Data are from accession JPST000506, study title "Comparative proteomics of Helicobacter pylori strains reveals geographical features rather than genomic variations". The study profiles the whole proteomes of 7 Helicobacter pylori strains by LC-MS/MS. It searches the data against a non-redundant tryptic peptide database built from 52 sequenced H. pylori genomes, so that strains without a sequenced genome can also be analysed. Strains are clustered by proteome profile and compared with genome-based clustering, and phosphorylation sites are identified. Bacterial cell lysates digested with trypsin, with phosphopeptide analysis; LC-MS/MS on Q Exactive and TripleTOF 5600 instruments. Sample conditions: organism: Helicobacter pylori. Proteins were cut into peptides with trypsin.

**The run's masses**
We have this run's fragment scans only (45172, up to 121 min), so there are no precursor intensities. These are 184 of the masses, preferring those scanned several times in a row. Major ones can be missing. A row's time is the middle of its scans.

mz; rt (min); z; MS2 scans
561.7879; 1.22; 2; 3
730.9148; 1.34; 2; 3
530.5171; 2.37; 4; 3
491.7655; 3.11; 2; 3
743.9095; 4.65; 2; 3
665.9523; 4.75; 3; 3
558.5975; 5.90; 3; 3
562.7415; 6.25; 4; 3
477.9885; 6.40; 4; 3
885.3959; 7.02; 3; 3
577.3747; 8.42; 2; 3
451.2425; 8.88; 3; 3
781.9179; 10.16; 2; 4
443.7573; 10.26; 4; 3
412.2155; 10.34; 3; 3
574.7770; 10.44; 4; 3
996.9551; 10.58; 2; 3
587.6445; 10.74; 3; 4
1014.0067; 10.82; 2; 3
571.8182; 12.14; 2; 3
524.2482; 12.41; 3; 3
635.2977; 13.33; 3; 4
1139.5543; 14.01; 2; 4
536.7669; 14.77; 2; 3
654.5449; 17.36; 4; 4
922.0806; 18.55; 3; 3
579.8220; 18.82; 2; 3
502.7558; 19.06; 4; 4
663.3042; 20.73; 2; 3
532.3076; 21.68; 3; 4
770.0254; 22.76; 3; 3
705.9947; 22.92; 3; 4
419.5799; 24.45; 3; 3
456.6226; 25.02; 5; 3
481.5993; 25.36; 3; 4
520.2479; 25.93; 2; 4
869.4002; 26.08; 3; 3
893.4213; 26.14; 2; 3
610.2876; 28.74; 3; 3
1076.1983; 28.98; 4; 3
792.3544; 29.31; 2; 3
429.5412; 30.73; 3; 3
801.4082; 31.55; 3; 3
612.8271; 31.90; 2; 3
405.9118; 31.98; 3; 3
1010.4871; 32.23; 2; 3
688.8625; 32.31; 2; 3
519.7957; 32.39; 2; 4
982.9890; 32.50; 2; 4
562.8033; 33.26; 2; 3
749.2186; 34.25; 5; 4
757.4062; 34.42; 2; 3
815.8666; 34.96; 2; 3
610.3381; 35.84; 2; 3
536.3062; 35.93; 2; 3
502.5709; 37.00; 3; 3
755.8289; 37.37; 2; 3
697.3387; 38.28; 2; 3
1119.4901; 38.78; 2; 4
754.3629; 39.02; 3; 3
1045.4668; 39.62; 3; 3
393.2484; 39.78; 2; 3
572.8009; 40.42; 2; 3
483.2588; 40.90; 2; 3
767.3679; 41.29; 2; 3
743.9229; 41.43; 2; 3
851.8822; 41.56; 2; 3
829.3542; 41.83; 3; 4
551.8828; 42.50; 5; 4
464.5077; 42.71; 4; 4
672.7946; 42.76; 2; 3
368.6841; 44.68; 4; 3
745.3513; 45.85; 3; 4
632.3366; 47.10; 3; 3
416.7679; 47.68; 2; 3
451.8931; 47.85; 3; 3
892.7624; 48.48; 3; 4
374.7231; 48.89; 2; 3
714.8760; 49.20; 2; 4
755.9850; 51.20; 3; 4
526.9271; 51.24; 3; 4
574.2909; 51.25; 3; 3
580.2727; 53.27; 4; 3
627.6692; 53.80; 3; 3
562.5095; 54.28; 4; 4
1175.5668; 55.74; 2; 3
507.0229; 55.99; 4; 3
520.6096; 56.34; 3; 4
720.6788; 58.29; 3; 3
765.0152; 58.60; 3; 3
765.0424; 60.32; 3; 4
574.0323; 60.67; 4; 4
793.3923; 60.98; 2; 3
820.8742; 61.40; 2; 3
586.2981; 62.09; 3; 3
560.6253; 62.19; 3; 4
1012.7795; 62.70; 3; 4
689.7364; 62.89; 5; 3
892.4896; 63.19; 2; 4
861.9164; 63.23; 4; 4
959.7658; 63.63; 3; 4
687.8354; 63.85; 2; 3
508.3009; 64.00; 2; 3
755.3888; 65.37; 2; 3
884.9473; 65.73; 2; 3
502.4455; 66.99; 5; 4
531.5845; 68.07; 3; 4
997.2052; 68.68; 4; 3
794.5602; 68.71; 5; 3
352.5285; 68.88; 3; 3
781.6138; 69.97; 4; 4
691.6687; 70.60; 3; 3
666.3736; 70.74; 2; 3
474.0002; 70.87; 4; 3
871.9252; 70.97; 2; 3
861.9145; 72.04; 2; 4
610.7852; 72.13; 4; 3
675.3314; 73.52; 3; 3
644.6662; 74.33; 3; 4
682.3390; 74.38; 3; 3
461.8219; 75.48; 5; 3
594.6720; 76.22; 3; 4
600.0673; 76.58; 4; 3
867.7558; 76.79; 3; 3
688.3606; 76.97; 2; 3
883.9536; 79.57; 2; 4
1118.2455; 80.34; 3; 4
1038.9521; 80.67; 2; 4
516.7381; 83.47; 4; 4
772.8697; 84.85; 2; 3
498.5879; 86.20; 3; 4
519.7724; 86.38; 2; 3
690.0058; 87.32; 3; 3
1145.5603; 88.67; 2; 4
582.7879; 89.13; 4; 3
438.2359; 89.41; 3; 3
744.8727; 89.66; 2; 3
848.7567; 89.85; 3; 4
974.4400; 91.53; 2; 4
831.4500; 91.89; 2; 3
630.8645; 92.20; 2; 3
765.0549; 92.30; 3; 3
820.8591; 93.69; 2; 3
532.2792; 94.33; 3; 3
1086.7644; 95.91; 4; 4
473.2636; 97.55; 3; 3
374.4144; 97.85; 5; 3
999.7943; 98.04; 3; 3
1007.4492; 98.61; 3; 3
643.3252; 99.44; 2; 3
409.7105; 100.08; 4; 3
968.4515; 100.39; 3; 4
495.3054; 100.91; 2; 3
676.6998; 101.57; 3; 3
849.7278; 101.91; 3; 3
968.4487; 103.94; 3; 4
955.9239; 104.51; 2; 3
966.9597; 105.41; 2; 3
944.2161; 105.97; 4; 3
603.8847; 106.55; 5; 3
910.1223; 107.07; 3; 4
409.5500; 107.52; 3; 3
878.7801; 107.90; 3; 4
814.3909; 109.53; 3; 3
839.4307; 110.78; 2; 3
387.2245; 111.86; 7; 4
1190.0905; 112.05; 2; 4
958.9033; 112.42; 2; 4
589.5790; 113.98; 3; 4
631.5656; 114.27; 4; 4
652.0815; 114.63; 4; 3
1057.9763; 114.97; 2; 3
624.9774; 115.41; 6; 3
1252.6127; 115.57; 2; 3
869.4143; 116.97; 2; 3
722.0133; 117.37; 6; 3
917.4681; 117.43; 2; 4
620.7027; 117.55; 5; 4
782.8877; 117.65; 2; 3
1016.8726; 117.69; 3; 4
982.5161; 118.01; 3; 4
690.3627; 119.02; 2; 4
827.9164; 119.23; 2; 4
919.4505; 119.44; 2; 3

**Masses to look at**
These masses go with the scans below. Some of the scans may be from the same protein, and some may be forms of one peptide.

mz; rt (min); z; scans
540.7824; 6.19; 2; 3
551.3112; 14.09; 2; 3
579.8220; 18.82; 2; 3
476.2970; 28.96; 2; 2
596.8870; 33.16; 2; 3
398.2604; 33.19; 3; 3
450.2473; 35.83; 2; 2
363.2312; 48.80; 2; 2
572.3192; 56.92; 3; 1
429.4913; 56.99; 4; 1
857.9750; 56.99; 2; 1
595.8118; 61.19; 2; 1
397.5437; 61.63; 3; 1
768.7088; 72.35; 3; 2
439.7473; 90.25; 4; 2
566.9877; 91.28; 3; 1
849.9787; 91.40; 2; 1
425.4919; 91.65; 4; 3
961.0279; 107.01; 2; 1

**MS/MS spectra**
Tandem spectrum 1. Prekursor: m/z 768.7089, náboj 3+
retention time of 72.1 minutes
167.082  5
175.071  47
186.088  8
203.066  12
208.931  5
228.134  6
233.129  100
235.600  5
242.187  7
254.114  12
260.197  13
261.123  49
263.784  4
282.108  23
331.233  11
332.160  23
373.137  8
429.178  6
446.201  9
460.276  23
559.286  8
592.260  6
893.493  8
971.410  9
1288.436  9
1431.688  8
Call: DSPYANLIAAREDNAQDEAIK (60%)
Source protein: Lipoprotein (EC547_01395, A0AB37V165), if the peptide is right
Peak identities: [(175.071, "a2"), (203.066, "b2"), (242.187, "y2-18"), (260.197, "y2"), (282.108, "b3-18"), (331.233, "y3"), (332.160, "int(PYA)"), (373.137, "int(QDE)"), (446.201, "int(PYAN)"), (460.276, "y4"), (559.286, "int(PYANL)")]

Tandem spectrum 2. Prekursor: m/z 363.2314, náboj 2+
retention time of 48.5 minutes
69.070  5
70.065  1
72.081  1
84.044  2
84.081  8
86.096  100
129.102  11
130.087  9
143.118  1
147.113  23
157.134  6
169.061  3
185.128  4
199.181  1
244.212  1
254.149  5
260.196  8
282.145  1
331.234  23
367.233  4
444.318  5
Call: [-17.0265]-QGLIALK (50%) or [-17.0265]-QGIIALK (50%)
Source protein: Lipoprotein (EC547_01395, A0AB37V165)
Peak identities for the first candidate: [(84.044, "a1"), (84.081, "K-17 immonium"), (86.096, "L/I immonium"), (129.102, "y1-18"), (130.087, "y1-17"), (147.113, "y1"), (157.134, "int(IA-28)"), (169.061, "b2"), (185.128, "int(IA)"), (254.149, "a3"), (260.196, "y2"), (282.145, "b3"), (331.234, "y3"), (444.318, "y4")]

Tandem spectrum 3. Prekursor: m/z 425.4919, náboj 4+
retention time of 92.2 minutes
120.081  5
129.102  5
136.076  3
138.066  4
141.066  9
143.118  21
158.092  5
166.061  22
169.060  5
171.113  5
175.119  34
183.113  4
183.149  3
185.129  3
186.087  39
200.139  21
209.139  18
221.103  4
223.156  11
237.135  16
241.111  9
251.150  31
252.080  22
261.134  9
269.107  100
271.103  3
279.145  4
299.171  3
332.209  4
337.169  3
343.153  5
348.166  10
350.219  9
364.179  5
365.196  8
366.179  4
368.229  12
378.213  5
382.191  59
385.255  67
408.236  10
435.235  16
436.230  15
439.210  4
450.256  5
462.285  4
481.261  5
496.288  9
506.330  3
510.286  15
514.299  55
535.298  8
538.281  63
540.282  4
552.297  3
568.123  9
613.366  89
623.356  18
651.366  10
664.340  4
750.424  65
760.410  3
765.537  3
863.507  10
Call: MHLVGLANIHVEPLR (99%)
Source protein: Lipoprotein (EC547_01395, A0AB37V165)
Peak identities: [(143.118, "int(GL-28)"), (158.092, "y1-17"), (171.113, "int(GL)"), (175.119, "y1"), (185.129, "int(LA)"), (186.087, "int(AN)"), (209.139, "int(HV-28)"), (223.156, "int(HL-28)"), (237.135, "int(HV)"), (241.111, "a2"), (251.150, "int(HL)"), (269.107, "b2"), (299.171, "int(LAN)"), (348.166, "int(HVE-18)"), (350.219, "int(HLV)"), (364.179, "b3-18"), (365.196, "int(NIH)"), (366.179, "int(HVE)"), (368.229, "y3-17"), (382.191, "b3"), (385.255, "y3"), (436.230, "int(ANIH)"), (481.261, "b4"), (496.288, "y4-18"), (510.286, "a5"), (514.299, "y4"), (538.281, "b5"), (613.366, "y5"), (651.366, "b6"), (750.424, "y6"), (863.507, "y7")]

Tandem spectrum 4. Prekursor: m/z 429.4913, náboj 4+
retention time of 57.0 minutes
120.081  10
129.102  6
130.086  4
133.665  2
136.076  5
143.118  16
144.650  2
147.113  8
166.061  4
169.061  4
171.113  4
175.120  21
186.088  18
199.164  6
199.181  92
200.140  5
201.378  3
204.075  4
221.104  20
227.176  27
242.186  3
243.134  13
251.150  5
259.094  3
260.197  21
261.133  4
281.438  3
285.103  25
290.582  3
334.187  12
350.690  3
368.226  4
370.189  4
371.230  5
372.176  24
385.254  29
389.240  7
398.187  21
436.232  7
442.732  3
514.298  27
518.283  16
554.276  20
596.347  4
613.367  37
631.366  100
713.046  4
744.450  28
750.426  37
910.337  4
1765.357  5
Relative to scan 3, the neutral mass is about 16.00 Da heavier. Shared peaks include that scan's y1, y3, y4, y5 and y6. Moved by the same mass: scan 3's b2 to 285.103, b3 to 398.187, b5 to 554.276.
Call: M[+15.9949]HLVGLANIHVEPLR (99%)
Source protein: Lipoprotein (EC547_01395, A0AB37V165)
Peak identities: [(175.120, "y1"), (221.104, "b2-64"), (285.103, "b2"), (334.187, "b6^2+"), (368.226, "y3-17"), (370.189, "a3"), (385.254, "y3"), (398.187, "b3"), (436.232, "int(ANIH)"), (514.298, "y4"), (554.276, "b5"), (596.347, "y5-17"), (613.367, "y5"), (750.426, "y6")]

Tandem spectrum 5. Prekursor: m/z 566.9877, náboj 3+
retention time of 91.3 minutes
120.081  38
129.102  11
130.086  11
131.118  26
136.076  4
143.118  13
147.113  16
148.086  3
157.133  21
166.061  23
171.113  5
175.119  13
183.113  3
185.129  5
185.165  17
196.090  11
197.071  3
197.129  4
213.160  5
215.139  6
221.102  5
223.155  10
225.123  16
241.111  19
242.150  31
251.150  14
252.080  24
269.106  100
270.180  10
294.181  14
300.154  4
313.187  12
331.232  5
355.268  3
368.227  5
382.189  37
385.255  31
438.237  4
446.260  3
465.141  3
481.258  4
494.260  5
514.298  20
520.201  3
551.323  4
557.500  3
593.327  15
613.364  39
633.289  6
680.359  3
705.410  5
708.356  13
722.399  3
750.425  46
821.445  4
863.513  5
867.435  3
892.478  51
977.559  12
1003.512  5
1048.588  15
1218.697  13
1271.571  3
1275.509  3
The same neutral mass as scan 3, at another charge. Shared peaks include that scan's b3, b4, y1, y3, y4, y5, y6 and y7.
Call: MHLVGLANIHVEPLR (99%)
Source protein: Lipoprotein (EC547_01395, A0AB37V165)
Peak identities: [(143.118, "int(GL-28)"), (157.133, "int(LA-28)"), (171.113, "int(GL)"), (175.119, "y1"), (185.129, "int(LA)"), (185.165, "int(LV-28)"), (213.160, "int(LV)"), (223.155, "int(HL-28)"), (241.111, "a2"), (242.150, "int(GLA)"), (251.150, "int(HL)"), (269.106, "b2"), (270.180, "int(LVG)"), (368.227, "y3-17"), (382.189, "b3"), (385.255, "y3"), (481.258, "b4"), (514.298, "y4"), (593.327, "b11^2+"), (613.364, "y5"), (722.399, "b7"), (750.425, "y6"), (863.513, "y7"), (977.559, "y8"), (1048.588, "y9"), (1218.697, "y11")]

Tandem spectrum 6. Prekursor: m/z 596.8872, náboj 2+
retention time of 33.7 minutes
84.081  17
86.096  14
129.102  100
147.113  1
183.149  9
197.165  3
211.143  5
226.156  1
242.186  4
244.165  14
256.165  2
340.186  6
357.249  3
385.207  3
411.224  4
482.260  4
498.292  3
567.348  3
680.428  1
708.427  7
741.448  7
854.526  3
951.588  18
Call: IKPLEAALLPK (99%)
Source protein: Lipoprotein (EC547_01395, A0AB37V165)
Peak identities: [(84.081, "K-17 immonium"), (86.096, "L/I immonium"), (129.102, "y1-18"), (147.113, "y1"), (226.156, "y2-18"), (242.186, "b2"), (244.165, "y2"), (256.165, "int(AAL)"), (340.186, "int(PLE)"), (357.249, "y3"), (385.207, "int(LEAA)"), (411.224, "int(PLEA)"), (482.260, "int(PLEAA)"), (741.448, "y7"), (854.526, "y8"), (951.588, "y9")]

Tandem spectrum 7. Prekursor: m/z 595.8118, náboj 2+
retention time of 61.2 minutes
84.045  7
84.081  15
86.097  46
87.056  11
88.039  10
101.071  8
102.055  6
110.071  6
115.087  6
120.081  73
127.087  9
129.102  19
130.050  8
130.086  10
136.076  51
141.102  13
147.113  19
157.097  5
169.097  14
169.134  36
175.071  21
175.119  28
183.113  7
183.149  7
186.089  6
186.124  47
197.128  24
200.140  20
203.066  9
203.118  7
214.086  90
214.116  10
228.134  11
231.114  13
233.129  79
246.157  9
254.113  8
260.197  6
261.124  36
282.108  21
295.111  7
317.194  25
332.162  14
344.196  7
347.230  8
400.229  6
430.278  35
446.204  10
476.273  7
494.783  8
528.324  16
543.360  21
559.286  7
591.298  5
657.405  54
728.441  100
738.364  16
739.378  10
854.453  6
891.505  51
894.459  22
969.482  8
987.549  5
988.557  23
Call: DSPYANLIAAR (99%)
Source protein: Lipoprotein (EC547_01395, A0AB37V165)
Peak identities: [(86.097, "L/I immonium"), (87.056, "N immonium"), (88.039, "a1"), (136.076, "Y immonium"), (175.071, "a2"), (175.119, "y1"), (203.066, "b2"), (246.157, "y2"), (282.108, "b3-18"), (317.194, "y3"), (332.162, "int(PYA)"), (430.278, "y4"), (446.204, "int(PYAN)"), (494.783, "y9^2+"), (543.360, "y5"), (559.286, "int(PYANL)"), (657.405, "y6"), (728.441, "y7"), (891.505, "y8"), (988.557, "y9")]
Likely co-fragmented peptide: FM[+15.9949]GVFDESLK, charge 2, m/z 594.78; its peaks: y1 147.113, y2 260.197, b2 295.111, y3 347.230, y4 476.273, y5 591.298, y6 738.364, y8 894.459

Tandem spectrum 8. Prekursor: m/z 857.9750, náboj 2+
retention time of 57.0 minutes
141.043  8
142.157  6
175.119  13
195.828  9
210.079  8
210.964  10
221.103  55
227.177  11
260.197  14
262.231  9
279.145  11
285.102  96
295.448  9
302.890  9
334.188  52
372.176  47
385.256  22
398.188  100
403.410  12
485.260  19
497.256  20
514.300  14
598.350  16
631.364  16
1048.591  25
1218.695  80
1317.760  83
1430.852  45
The same neutral mass as scan 4, at another charge and at about the same time. Recurring here: scan 4's b2, b3, y1, y3 and y4.
Call: M[+15.9949]HLVGLANIHVEPLR (99%)
Source protein: Lipoprotein (EC547_01395, A0AB37V165)
Peak identities: [(175.119, "y1"), (221.103, "b2-64"), (285.102, "b2"), (334.188, "b3-64"), (385.256, "y3"), (398.188, "b3"), (497.256, "b4"), (514.300, "y4"), (1048.591, "y9"), (1218.695, "y11"), (1317.760, "y12"), (1430.852, "y13")]

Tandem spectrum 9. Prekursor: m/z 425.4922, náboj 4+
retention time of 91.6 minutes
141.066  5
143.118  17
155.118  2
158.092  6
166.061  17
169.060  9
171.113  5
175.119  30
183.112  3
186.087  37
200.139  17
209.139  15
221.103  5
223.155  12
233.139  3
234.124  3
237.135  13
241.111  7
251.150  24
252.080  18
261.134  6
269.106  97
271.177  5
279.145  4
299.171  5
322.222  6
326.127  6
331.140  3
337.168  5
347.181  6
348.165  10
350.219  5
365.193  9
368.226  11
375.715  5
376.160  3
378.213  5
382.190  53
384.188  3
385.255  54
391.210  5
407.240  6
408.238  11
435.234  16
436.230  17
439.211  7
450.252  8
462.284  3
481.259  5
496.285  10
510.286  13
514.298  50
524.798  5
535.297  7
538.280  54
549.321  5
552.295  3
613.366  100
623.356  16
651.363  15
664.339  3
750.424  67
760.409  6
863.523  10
The same precursor as scan 3. Shared peaks include scan 3's b4, b5, b6, y1, y3, y4, y5 and y6.
Call: MHLVGLANIHVEPLR (99%)
Source protein: Lipoprotein (EC547_01395, A0AB37V165)
Peak identities: [(143.118, "int(GL-28)"), (158.092, "y1-17"), (171.113, "int(GL)"), (175.119, "y1"), (186.087, "int(AN)"), (209.139, "int(HV-28)"), (223.155, "int(HL-28)"), (237.135, "int(HV)"), (241.111, "a2"), (251.150, "int(HL)"), (269.106, "b2"), (271.177, "y2-17"), (299.171, "int(LAN)"), (350.219, "int(HLV)"), (365.193, "int(NIH)"), (368.226, "y3-17"), (375.715, "y6^2+"), (382.190, "b3"), (385.255, "y3"), (407.240, "int(HLVG)"), (436.230, "int(ANIH)"), (481.259, "b4"), (496.285, "y4-18"), (510.286, "a5"), (514.298, "y4"), (524.798, "y9^2+"), (538.280, "b5"), (613.366, "y5"), (651.363, "b6"), (750.424, "y6")]

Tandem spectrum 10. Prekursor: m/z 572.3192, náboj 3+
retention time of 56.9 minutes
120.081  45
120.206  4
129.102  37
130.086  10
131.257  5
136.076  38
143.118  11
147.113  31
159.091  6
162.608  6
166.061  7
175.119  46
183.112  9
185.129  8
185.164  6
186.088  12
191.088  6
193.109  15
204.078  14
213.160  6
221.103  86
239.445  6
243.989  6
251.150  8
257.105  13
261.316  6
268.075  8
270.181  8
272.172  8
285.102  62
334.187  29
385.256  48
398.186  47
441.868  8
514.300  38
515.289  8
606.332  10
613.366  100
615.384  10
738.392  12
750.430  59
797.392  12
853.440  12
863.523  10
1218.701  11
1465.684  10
The same neutral mass as scan 4, at another charge and at about the same time. Recurring here: scan 4's b2, b3, b6^2+, y1, y3, y4, y5 and y6.
Call: M[+15.9949]HLVGLANIHVEPLR (99%)
Source protein: Lipoprotein (EC547_01395, A0AB37V165)
Peak identities: [(175.119, "y1"), (185.129, "int(LA)"), (185.164, "int(LV-28)"), (186.088, "int(AN)"), (213.160, "int(LV)"), (221.103, "b2-64"), (251.150, "int(HL)"), (257.105, "a2"), (270.181, "int(LVG)"), (285.102, "b2"), (334.187, "b6^2+"), (385.256, "y3"), (398.186, "b3"), (514.300, "y4"), (613.366, "y5"), (738.392, "b7"), (750.430, "y6"), (863.523, "y7"), (1218.701, "y11")]

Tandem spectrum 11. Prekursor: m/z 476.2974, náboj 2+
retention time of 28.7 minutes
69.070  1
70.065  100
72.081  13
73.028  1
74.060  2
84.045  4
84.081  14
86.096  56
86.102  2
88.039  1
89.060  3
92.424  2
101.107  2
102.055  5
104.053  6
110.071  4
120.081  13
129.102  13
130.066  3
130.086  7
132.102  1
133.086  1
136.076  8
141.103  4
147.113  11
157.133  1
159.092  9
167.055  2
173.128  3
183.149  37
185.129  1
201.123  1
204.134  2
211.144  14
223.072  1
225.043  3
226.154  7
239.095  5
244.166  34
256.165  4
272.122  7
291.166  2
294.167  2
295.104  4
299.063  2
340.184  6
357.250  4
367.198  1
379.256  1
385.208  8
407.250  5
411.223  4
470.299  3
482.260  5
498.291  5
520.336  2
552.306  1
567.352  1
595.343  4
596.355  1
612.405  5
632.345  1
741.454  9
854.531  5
Against scan 6, this peptide measures about 241.18 Da lighter. Shared peaks include that scan's y1, y2, y3, y7 and y8.
Call: PLEAALLPK (99%)
Source protein: Lipoprotein (EC547_01395, A0AB37V165)
Peak identities: [(70.065, "P immonium"), (84.045, "E-18 immonium"), (84.081, "K-17 immonium"), (86.096, "L/I immonium"), (101.107, "K immonium"), (102.055, "E immonium"), (129.102, "y1-18"), (130.086, "y1-17"), (147.113, "y1"), (157.133, "int(AL-28)"), (183.149, "a2"), (185.129, "int(AL)"), (211.144, "b2"), (226.154, "y2-18"), (244.166, "y2"), (256.165, "int(AAL)"), (272.122, "int(EAA)"), (340.184, "b3"), (357.250, "y3"), (385.208, "int(LEAA)"), (411.223, "b4"), (482.260, "b5"), (567.352, "a6"), (595.343, "b6"), (612.405, "y6"), (741.454, "y7"), (854.531, "y8")]

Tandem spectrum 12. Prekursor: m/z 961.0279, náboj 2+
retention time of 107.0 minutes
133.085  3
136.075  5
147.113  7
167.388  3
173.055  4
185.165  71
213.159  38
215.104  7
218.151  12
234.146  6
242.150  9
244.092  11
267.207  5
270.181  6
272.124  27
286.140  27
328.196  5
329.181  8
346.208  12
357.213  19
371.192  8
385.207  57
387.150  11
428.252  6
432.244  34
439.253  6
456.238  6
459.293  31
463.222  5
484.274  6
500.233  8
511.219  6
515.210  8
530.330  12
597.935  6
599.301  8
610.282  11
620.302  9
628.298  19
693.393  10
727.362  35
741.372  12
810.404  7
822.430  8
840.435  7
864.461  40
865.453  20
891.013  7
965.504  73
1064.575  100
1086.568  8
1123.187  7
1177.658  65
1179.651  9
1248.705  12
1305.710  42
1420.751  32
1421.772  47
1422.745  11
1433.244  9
Call: VLGDVDGAIITGNYALQAK isolated at M+3 (90%)
Source protein: a variant or close relative of Lipoprotein (EC547_01395, A0AB37V165)
Peak identities: [(136.075, "Y immonium"), (147.113, "y1"), (173.055, "int(GD)"), (185.165, "a2"), (213.159, "b2"), (215.104, "int(DV)"), (218.151, "y2"), (242.150, "int(LQ)"), (244.092, "int(DGA)"), (270.181, "b3"), (272.124, "int(GDV)"), (286.140, "int(LGD)"), (328.196, "y3-18"), (329.181, "y3-17"), (346.208, "y3"), (357.213, "a4"), (385.207, "b4"), (387.150, "int(GDVD)"), (459.293, "y4"), (484.274, "b5"), (530.330, "y5"), (599.301, "b6"), (693.393, "y6"), (727.362, "b8"), (822.430, "b9-18"), (864.461, "y8"), (965.504, "y9")]

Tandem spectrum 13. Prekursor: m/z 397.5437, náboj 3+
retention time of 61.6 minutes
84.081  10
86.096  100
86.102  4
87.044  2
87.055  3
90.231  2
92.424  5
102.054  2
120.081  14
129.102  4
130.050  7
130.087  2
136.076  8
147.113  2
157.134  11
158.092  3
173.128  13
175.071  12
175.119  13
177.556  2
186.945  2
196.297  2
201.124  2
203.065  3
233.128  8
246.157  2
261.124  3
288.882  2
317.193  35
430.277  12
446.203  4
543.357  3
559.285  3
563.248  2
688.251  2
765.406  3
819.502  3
The same neutral mass as scan 7, at another charge and at about the same time. The peaks in common include scan 7's b2, y1, y2, y3, y4 and y5.
Call: DSPYANLIAAR (99%)
Source protein: Lipoprotein (EC547_01395, A0AB37V165)
Peak identities: [(86.096, "L/I immonium"), (87.055, "N immonium"), (136.076, "Y immonium"), (158.092, "y1-17"), (175.071, "a2"), (175.119, "y1"), (203.065, "b2"), (233.128, "int(PY-28)"), (246.157, "y2"), (261.124, "int(PY)"), (317.193, "y3"), (430.277, "y4"), (446.203, "int(PYAN)"), (543.357, "y5"), (559.285, "int(PYANL)")]

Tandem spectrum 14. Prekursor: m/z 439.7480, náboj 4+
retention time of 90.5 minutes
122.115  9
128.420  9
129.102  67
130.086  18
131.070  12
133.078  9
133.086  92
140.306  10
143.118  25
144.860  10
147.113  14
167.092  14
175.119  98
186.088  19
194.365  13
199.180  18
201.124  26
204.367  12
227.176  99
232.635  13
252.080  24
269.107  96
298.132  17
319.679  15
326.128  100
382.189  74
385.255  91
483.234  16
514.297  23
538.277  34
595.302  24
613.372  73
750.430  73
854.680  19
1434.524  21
Call: no confident match

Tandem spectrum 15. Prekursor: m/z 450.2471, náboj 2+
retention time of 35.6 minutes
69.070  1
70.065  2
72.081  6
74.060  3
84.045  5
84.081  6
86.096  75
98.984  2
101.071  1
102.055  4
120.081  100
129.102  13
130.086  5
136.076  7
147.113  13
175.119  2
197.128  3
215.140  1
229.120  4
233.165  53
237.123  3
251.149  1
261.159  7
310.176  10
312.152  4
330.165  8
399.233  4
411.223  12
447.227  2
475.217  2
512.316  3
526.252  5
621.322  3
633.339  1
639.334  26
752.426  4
Call: FILDTYK (99%)
Source protein: Lipoprotein (EC547_01395, A0AB37V165)
Peak identities: [(74.060, "T immonium"), (84.081, "K-17 immonium"), (86.096, "L/I immonium"), (120.081, "F immonium"), (129.102, "y1-18"), (130.086, "y1-17"), (136.076, "Y immonium"), (147.113, "y1"), (229.120, "int(LD)"), (233.165, "a2"), (261.159, "b2"), (310.176, "y2"), (330.165, "int(LDT)"), (411.223, "y3"), (526.252, "y4"), (621.322, "y5-18"), (639.334, "y5"), (752.426, "y6")]

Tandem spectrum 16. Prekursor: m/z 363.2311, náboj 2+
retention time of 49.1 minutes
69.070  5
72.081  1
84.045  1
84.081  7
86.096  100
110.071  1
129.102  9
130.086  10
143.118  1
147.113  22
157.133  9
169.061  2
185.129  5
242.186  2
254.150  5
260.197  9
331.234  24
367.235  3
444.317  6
Call: [-17.0265]-QGLIALK (50%) or [-17.0265]-QGIIALK (50%)
Source protein: Lipoprotein (EC547_01395, A0AB37V165)
Peak identities for the first candidate: [(84.045, "a1"), (84.081, "K-17 immonium"), (86.096, "L/I immonium"), (129.102, "y1-18"), (130.086, "y1-17"), (147.113, "y1"), (157.133, "int(IA-28)"), (169.061, "b2"), (185.129, "int(IA)"), (242.186, "y2-18"), (254.150, "a3"), (260.197, "y2"), (331.234, "y3"), (444.317, "y4")]

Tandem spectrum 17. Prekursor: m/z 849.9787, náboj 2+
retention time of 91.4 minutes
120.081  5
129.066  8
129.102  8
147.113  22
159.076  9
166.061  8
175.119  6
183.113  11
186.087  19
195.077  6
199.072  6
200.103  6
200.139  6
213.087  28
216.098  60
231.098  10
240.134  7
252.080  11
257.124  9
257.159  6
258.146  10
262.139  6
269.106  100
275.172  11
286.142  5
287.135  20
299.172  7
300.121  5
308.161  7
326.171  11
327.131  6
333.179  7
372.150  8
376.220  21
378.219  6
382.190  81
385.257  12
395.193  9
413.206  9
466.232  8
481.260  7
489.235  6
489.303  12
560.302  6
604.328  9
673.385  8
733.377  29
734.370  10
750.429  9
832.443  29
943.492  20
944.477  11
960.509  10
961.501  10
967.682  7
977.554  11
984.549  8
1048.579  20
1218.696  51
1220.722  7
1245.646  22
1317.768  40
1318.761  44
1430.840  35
Same neutral mass as scan 5, in a different charge state and at about the same time. Shared peaks include that scan's b3, b4, y1, y3, y6, y8, y9 and y11.
Call: MHLVGLANIHVEPLR (99%)
Source protein: Lipoprotein (EC547_01395, A0AB37V165)
Peak identities: [(175.119, "y1"), (269.106, "b2"), (299.172, "int(LAN)"), (308.161, "int(VEP-18)"), (326.171, "int(VEP)"), (382.190, "b3"), (385.257, "y3"), (481.260, "b4"), (750.429, "y6"), (977.554, "y8"), (1048.579, "y9"), (1218.696, "y11"), (1317.768, "y12"), (1318.761, "y12 isotope"), (1430.840, "y13")]

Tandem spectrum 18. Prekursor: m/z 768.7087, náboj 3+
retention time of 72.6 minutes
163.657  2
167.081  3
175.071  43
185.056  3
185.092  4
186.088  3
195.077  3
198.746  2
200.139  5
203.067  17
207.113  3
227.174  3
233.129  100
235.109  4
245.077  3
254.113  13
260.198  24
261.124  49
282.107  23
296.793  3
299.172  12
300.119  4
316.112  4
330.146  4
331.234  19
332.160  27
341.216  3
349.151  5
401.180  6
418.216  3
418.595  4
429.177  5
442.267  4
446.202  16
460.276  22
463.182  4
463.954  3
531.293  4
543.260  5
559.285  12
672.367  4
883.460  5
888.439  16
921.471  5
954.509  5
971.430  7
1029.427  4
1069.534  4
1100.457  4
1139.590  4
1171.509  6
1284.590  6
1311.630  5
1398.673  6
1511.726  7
Call: DSPYANLIAAREDNAQDEAIK (90%)
Source protein: Lipoprotein (EC547_01395, A0AB37V165)
Peak identities: [(175.071, "a2"), (185.056, "b2-18"), (203.067, "b2"), (260.198, "y2"), (282.107, "b3-18"), (299.172, "int(ANL)"), (300.119, "b3"), (316.112, "int(DEA)"), (331.234, "y3"), (332.160, "int(PYA)"), (341.216, "int(NLI)"), (349.151, "int(YAN)"), (401.180, "int(RED)"), (442.267, "y4-18"), (446.202, "int(PYAN)"), (460.276, "y4"), (463.182, "b4"), (559.285, "int(PYANL)"), (672.367, "int(PYANLI)"), (888.439, "y8"), (921.471, "y17^2+"), (1398.673, "b13-18")]

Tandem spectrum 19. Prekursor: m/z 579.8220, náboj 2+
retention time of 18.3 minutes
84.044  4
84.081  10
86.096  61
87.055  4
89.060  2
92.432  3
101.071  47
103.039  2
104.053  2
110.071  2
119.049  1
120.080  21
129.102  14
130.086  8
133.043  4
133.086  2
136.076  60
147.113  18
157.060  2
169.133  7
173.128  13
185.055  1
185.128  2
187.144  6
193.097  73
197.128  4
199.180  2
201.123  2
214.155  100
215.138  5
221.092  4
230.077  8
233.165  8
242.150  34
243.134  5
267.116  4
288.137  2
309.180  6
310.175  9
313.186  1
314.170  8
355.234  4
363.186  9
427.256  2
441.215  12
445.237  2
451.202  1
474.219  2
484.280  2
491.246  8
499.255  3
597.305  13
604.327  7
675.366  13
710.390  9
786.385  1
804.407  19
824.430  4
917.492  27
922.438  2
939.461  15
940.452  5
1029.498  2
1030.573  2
Call: [+57.0215]-ALIEALQSEK (85%)
Source protein: Lipoprotein (EC547_01395, A0AB37V165)
Peak identities: [(84.044, "E-18 immonium"), (84.081, "K-17 immonium"), (86.096, "L/I immonium"), (101.071, "a1"), (129.102, "y1-18"), (130.086, "y1-17"), (147.113, "y1"), (185.128, "int(AL)"), (214.155, "a2"), (215.138, "int(IE-28)"), (242.150, "b2"), (243.134, "int(IE)"), (313.186, "int(ALQ)"), (314.170, "int(IEA)"), (355.234, "b3"), (363.186, "y3"), (427.256, "int(LIEA)"), (474.219, "y4-17"), (484.280, "b4"), (491.246, "y4"), (604.327, "y5"), (675.366, "y6"), (804.407, "y7"), (917.492, "y8"), (1030.573, "y9")]

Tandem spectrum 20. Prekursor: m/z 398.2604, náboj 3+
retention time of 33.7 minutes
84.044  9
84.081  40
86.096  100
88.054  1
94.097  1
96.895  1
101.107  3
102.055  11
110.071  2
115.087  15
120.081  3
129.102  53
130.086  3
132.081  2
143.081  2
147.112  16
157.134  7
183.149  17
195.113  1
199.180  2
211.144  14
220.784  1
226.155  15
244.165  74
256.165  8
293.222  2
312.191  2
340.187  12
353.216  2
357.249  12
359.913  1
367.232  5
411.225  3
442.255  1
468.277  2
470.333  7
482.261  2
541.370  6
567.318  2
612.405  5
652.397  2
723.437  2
Same neutral mass as scan 6, at another charge and at about the same time. Shared peaks include that scan's y1, y2 and y3.
Call: IKPLEAALLPK (98%)
Source protein: Lipoprotein (EC547_01395, A0AB37V165)
Peak identities: [(84.044, "E-18 immonium"), (84.081, "K-17 immonium"), (86.096, "L/I immonium"), (101.107, "K immonium"), (102.055, "E immonium"), (115.087, "int(AA-28)"), (129.102, "y1-18"), (130.086, "y1-17"), (143.081, "int(AA)"), (147.112, "y1"), (183.149, "int(PL-28)"), (211.144, "int(PL)"), (226.155, "y2-18"), (244.165, "y2"), (256.165, "int(AAL)"), (340.187, "int(PLE)"), (353.216, "b7-18^2+"), (357.249, "y3"), (411.225, "int(PLEA)"), (468.277, "int(KPLE)"), (470.333, "y4"), (482.261, "int(PLEAA)"), (541.370, "y5"), (612.405, "y6"), (652.397, "b6"), (723.437, "b7")]

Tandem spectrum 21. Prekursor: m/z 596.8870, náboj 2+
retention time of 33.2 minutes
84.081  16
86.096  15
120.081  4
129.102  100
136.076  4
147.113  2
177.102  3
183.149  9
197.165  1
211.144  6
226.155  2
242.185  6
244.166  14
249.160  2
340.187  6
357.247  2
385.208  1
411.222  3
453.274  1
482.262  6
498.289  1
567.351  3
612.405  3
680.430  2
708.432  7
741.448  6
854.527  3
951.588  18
The same neutral mass as scan 20, at another charge. Shared peaks include that scan's y1, y2, y3 and y6.
Call: IKPLEAALLPK (99%)
Source protein: Lipoprotein (EC547_01395, A0AB37V165)
Peak identities: [(84.081, "K-17 immonium"), (86.096, "L/I immonium"), (129.102, "y1-18"), (147.113, "y1"), (226.155, "y2-18"), (242.185, "b2"), (244.166, "y2"), (340.187, "int(PLE)"), (357.247, "y3"), (385.208, "int(LEAA)"), (411.222, "int(PLEA)"), (482.262, "int(PLEAA)"), (612.405, "y6"), (741.448, "y7"), (854.527, "y8"), (951.588, "y9")]

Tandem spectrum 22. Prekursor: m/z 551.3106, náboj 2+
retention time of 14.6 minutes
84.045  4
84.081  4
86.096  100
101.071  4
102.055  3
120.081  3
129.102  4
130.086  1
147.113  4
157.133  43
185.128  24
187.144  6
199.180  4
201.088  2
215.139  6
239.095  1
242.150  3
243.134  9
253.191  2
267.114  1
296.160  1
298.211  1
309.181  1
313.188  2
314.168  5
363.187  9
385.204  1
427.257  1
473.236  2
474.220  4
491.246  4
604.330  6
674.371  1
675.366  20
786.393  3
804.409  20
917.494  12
Compared with scan 19, this peptide measures about 57.02 Da lighter. Recurring here: scan 19's y1, y3, y4, y5, y6, y7 and y8. Moved by the same mass: scan 19's b2 to 185.128, b3 to 298.211, b4 to 427.257.
Call: ALIEALQSEK (99%)
Source protein: Lipoprotein (EC547_01395, A0AB37V165)
Peak identities: [(84.045, "E-18 immonium"), (84.081, "K-17 immonium"), (86.096, "L/I immonium"), (101.071, "Q immonium"), (102.055, "E immonium"), (129.102, "y1-18"), (130.086, "y1-17"), (147.113, "y1"), (157.133, "a2"), (185.128, "b2"), (201.088, "int(EA)"), (215.139, "int(IE-28)"), (242.150, "int(LQ)"), (243.134, "int(IE)"), (296.160, "int(IEA-18)"), (298.211, "b3"), (313.188, "int(ALQ)"), (314.168, "int(IEA)"), (363.187, "y3"), (427.257, "b4"), (473.236, "y4-18"), (474.220, "y4-17"), (491.246, "y4"), (604.330, "y5"), (675.366, "y6"), (786.393, "y7-18"), (804.409, "y7"), (917.494, "y8")]

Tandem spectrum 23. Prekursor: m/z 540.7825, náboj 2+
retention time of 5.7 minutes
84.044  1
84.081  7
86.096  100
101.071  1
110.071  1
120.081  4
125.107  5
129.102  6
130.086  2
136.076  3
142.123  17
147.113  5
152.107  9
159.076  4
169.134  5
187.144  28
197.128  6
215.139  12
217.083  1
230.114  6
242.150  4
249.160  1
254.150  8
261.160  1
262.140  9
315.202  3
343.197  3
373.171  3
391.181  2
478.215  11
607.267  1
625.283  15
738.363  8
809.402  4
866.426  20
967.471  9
Call: LTGALFSEDK (99%)
Source protein: Lipoprotein (EC547_01395, A0AB37V165)
Peak identities: [(84.044, "E-18 immonium"), (84.081, "K-17 immonium"), (86.096, "L/I immonium"), (120.081, "F immonium"), (129.102, "y1-18"), (130.086, "y1-17"), (147.113, "y1"), (159.076, "int(TG)"), (187.144, "a2"), (197.128, "b2-18"), (215.139, "b2"), (217.083, "int(SE)"), (230.114, "int(TGA)"), (242.150, "int(GAL)"), (254.150, "b3-18"), (261.160, "int(LF)"), (262.140, "y2"), (315.202, "a4"), (343.197, "b4"), (373.171, "y3-18"), (391.181, "y3"), (478.215, "y4"), (607.267, "y5-18"), (625.283, "y5"), (738.363, "y6"), (809.402, "y7"), (866.426, "y8"), (967.471, "y9")]

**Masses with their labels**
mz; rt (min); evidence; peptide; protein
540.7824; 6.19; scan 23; LTGALFSEDK; Lipoprotein (A0AB37V165)
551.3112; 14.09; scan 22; ALIEALQSEK; Lipoprotein (A0AB37V165)
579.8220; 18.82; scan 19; [+57.0215]-ALIEALQSEK; Lipoprotein (A0AB37V165)
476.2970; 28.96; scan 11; PLEAALLPK; Lipoprotein (A0AB37V165)
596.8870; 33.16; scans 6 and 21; IKPLEAALLPK; Lipoprotein (A0AB37V165)
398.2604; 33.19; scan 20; IKPLEAALLPK; Lipoprotein (A0AB37V165)
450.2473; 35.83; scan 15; FILDTYK; Lipoprotein (A0AB37V165)
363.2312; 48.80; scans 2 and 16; [-17.0265]-QGLIALK (I or L uncertain); Lipoprotein (A0AB37V165)
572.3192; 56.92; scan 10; M[+15.9949]HLVGLANIHVEPLR; Lipoprotein (A0AB37V165)
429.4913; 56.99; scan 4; M[+15.9949]HLVGLANIHVEPLR; Lipoprotein (A0AB37V165)
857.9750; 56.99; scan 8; M[+15.9949]HLVGLANIHVEPLR; Lipoprotein (A0AB37V165)
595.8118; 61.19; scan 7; DSPYANLIAAR; Lipoprotein (A0AB37V165)
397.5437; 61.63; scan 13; DSPYANLIAAR; Lipoprotein (A0AB37V165)
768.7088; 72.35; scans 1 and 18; DSPYANLIAAREDNAQDEAIK; Lipoprotein (A0AB37V165)
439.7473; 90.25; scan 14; no label; -
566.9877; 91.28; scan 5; MHLVGLANIHVEPLR; Lipoprotein (A0AB37V165)
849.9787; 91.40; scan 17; MHLVGLANIHVEPLR; Lipoprotein (A0AB37V165)
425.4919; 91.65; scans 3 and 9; MHLVGLANIHVEPLR; Lipoprotein (A0AB37V165)
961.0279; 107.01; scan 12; VLGDVDGAIITGNYALQAK isolated at M+3; a variant or close relative of Lipoprotein (A0AB37V165)

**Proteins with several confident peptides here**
- Scans 2, 3, 4, 5, 6, 7, 8, 9, 10, 11, 12, 13, 15, 16, 17, 18, 19, 20, 21, 22 and 23: 10 peptides of Lipoprotein (EC547_01395, A0AB37V165) or of its close relatives. Scan 1 may belong here too.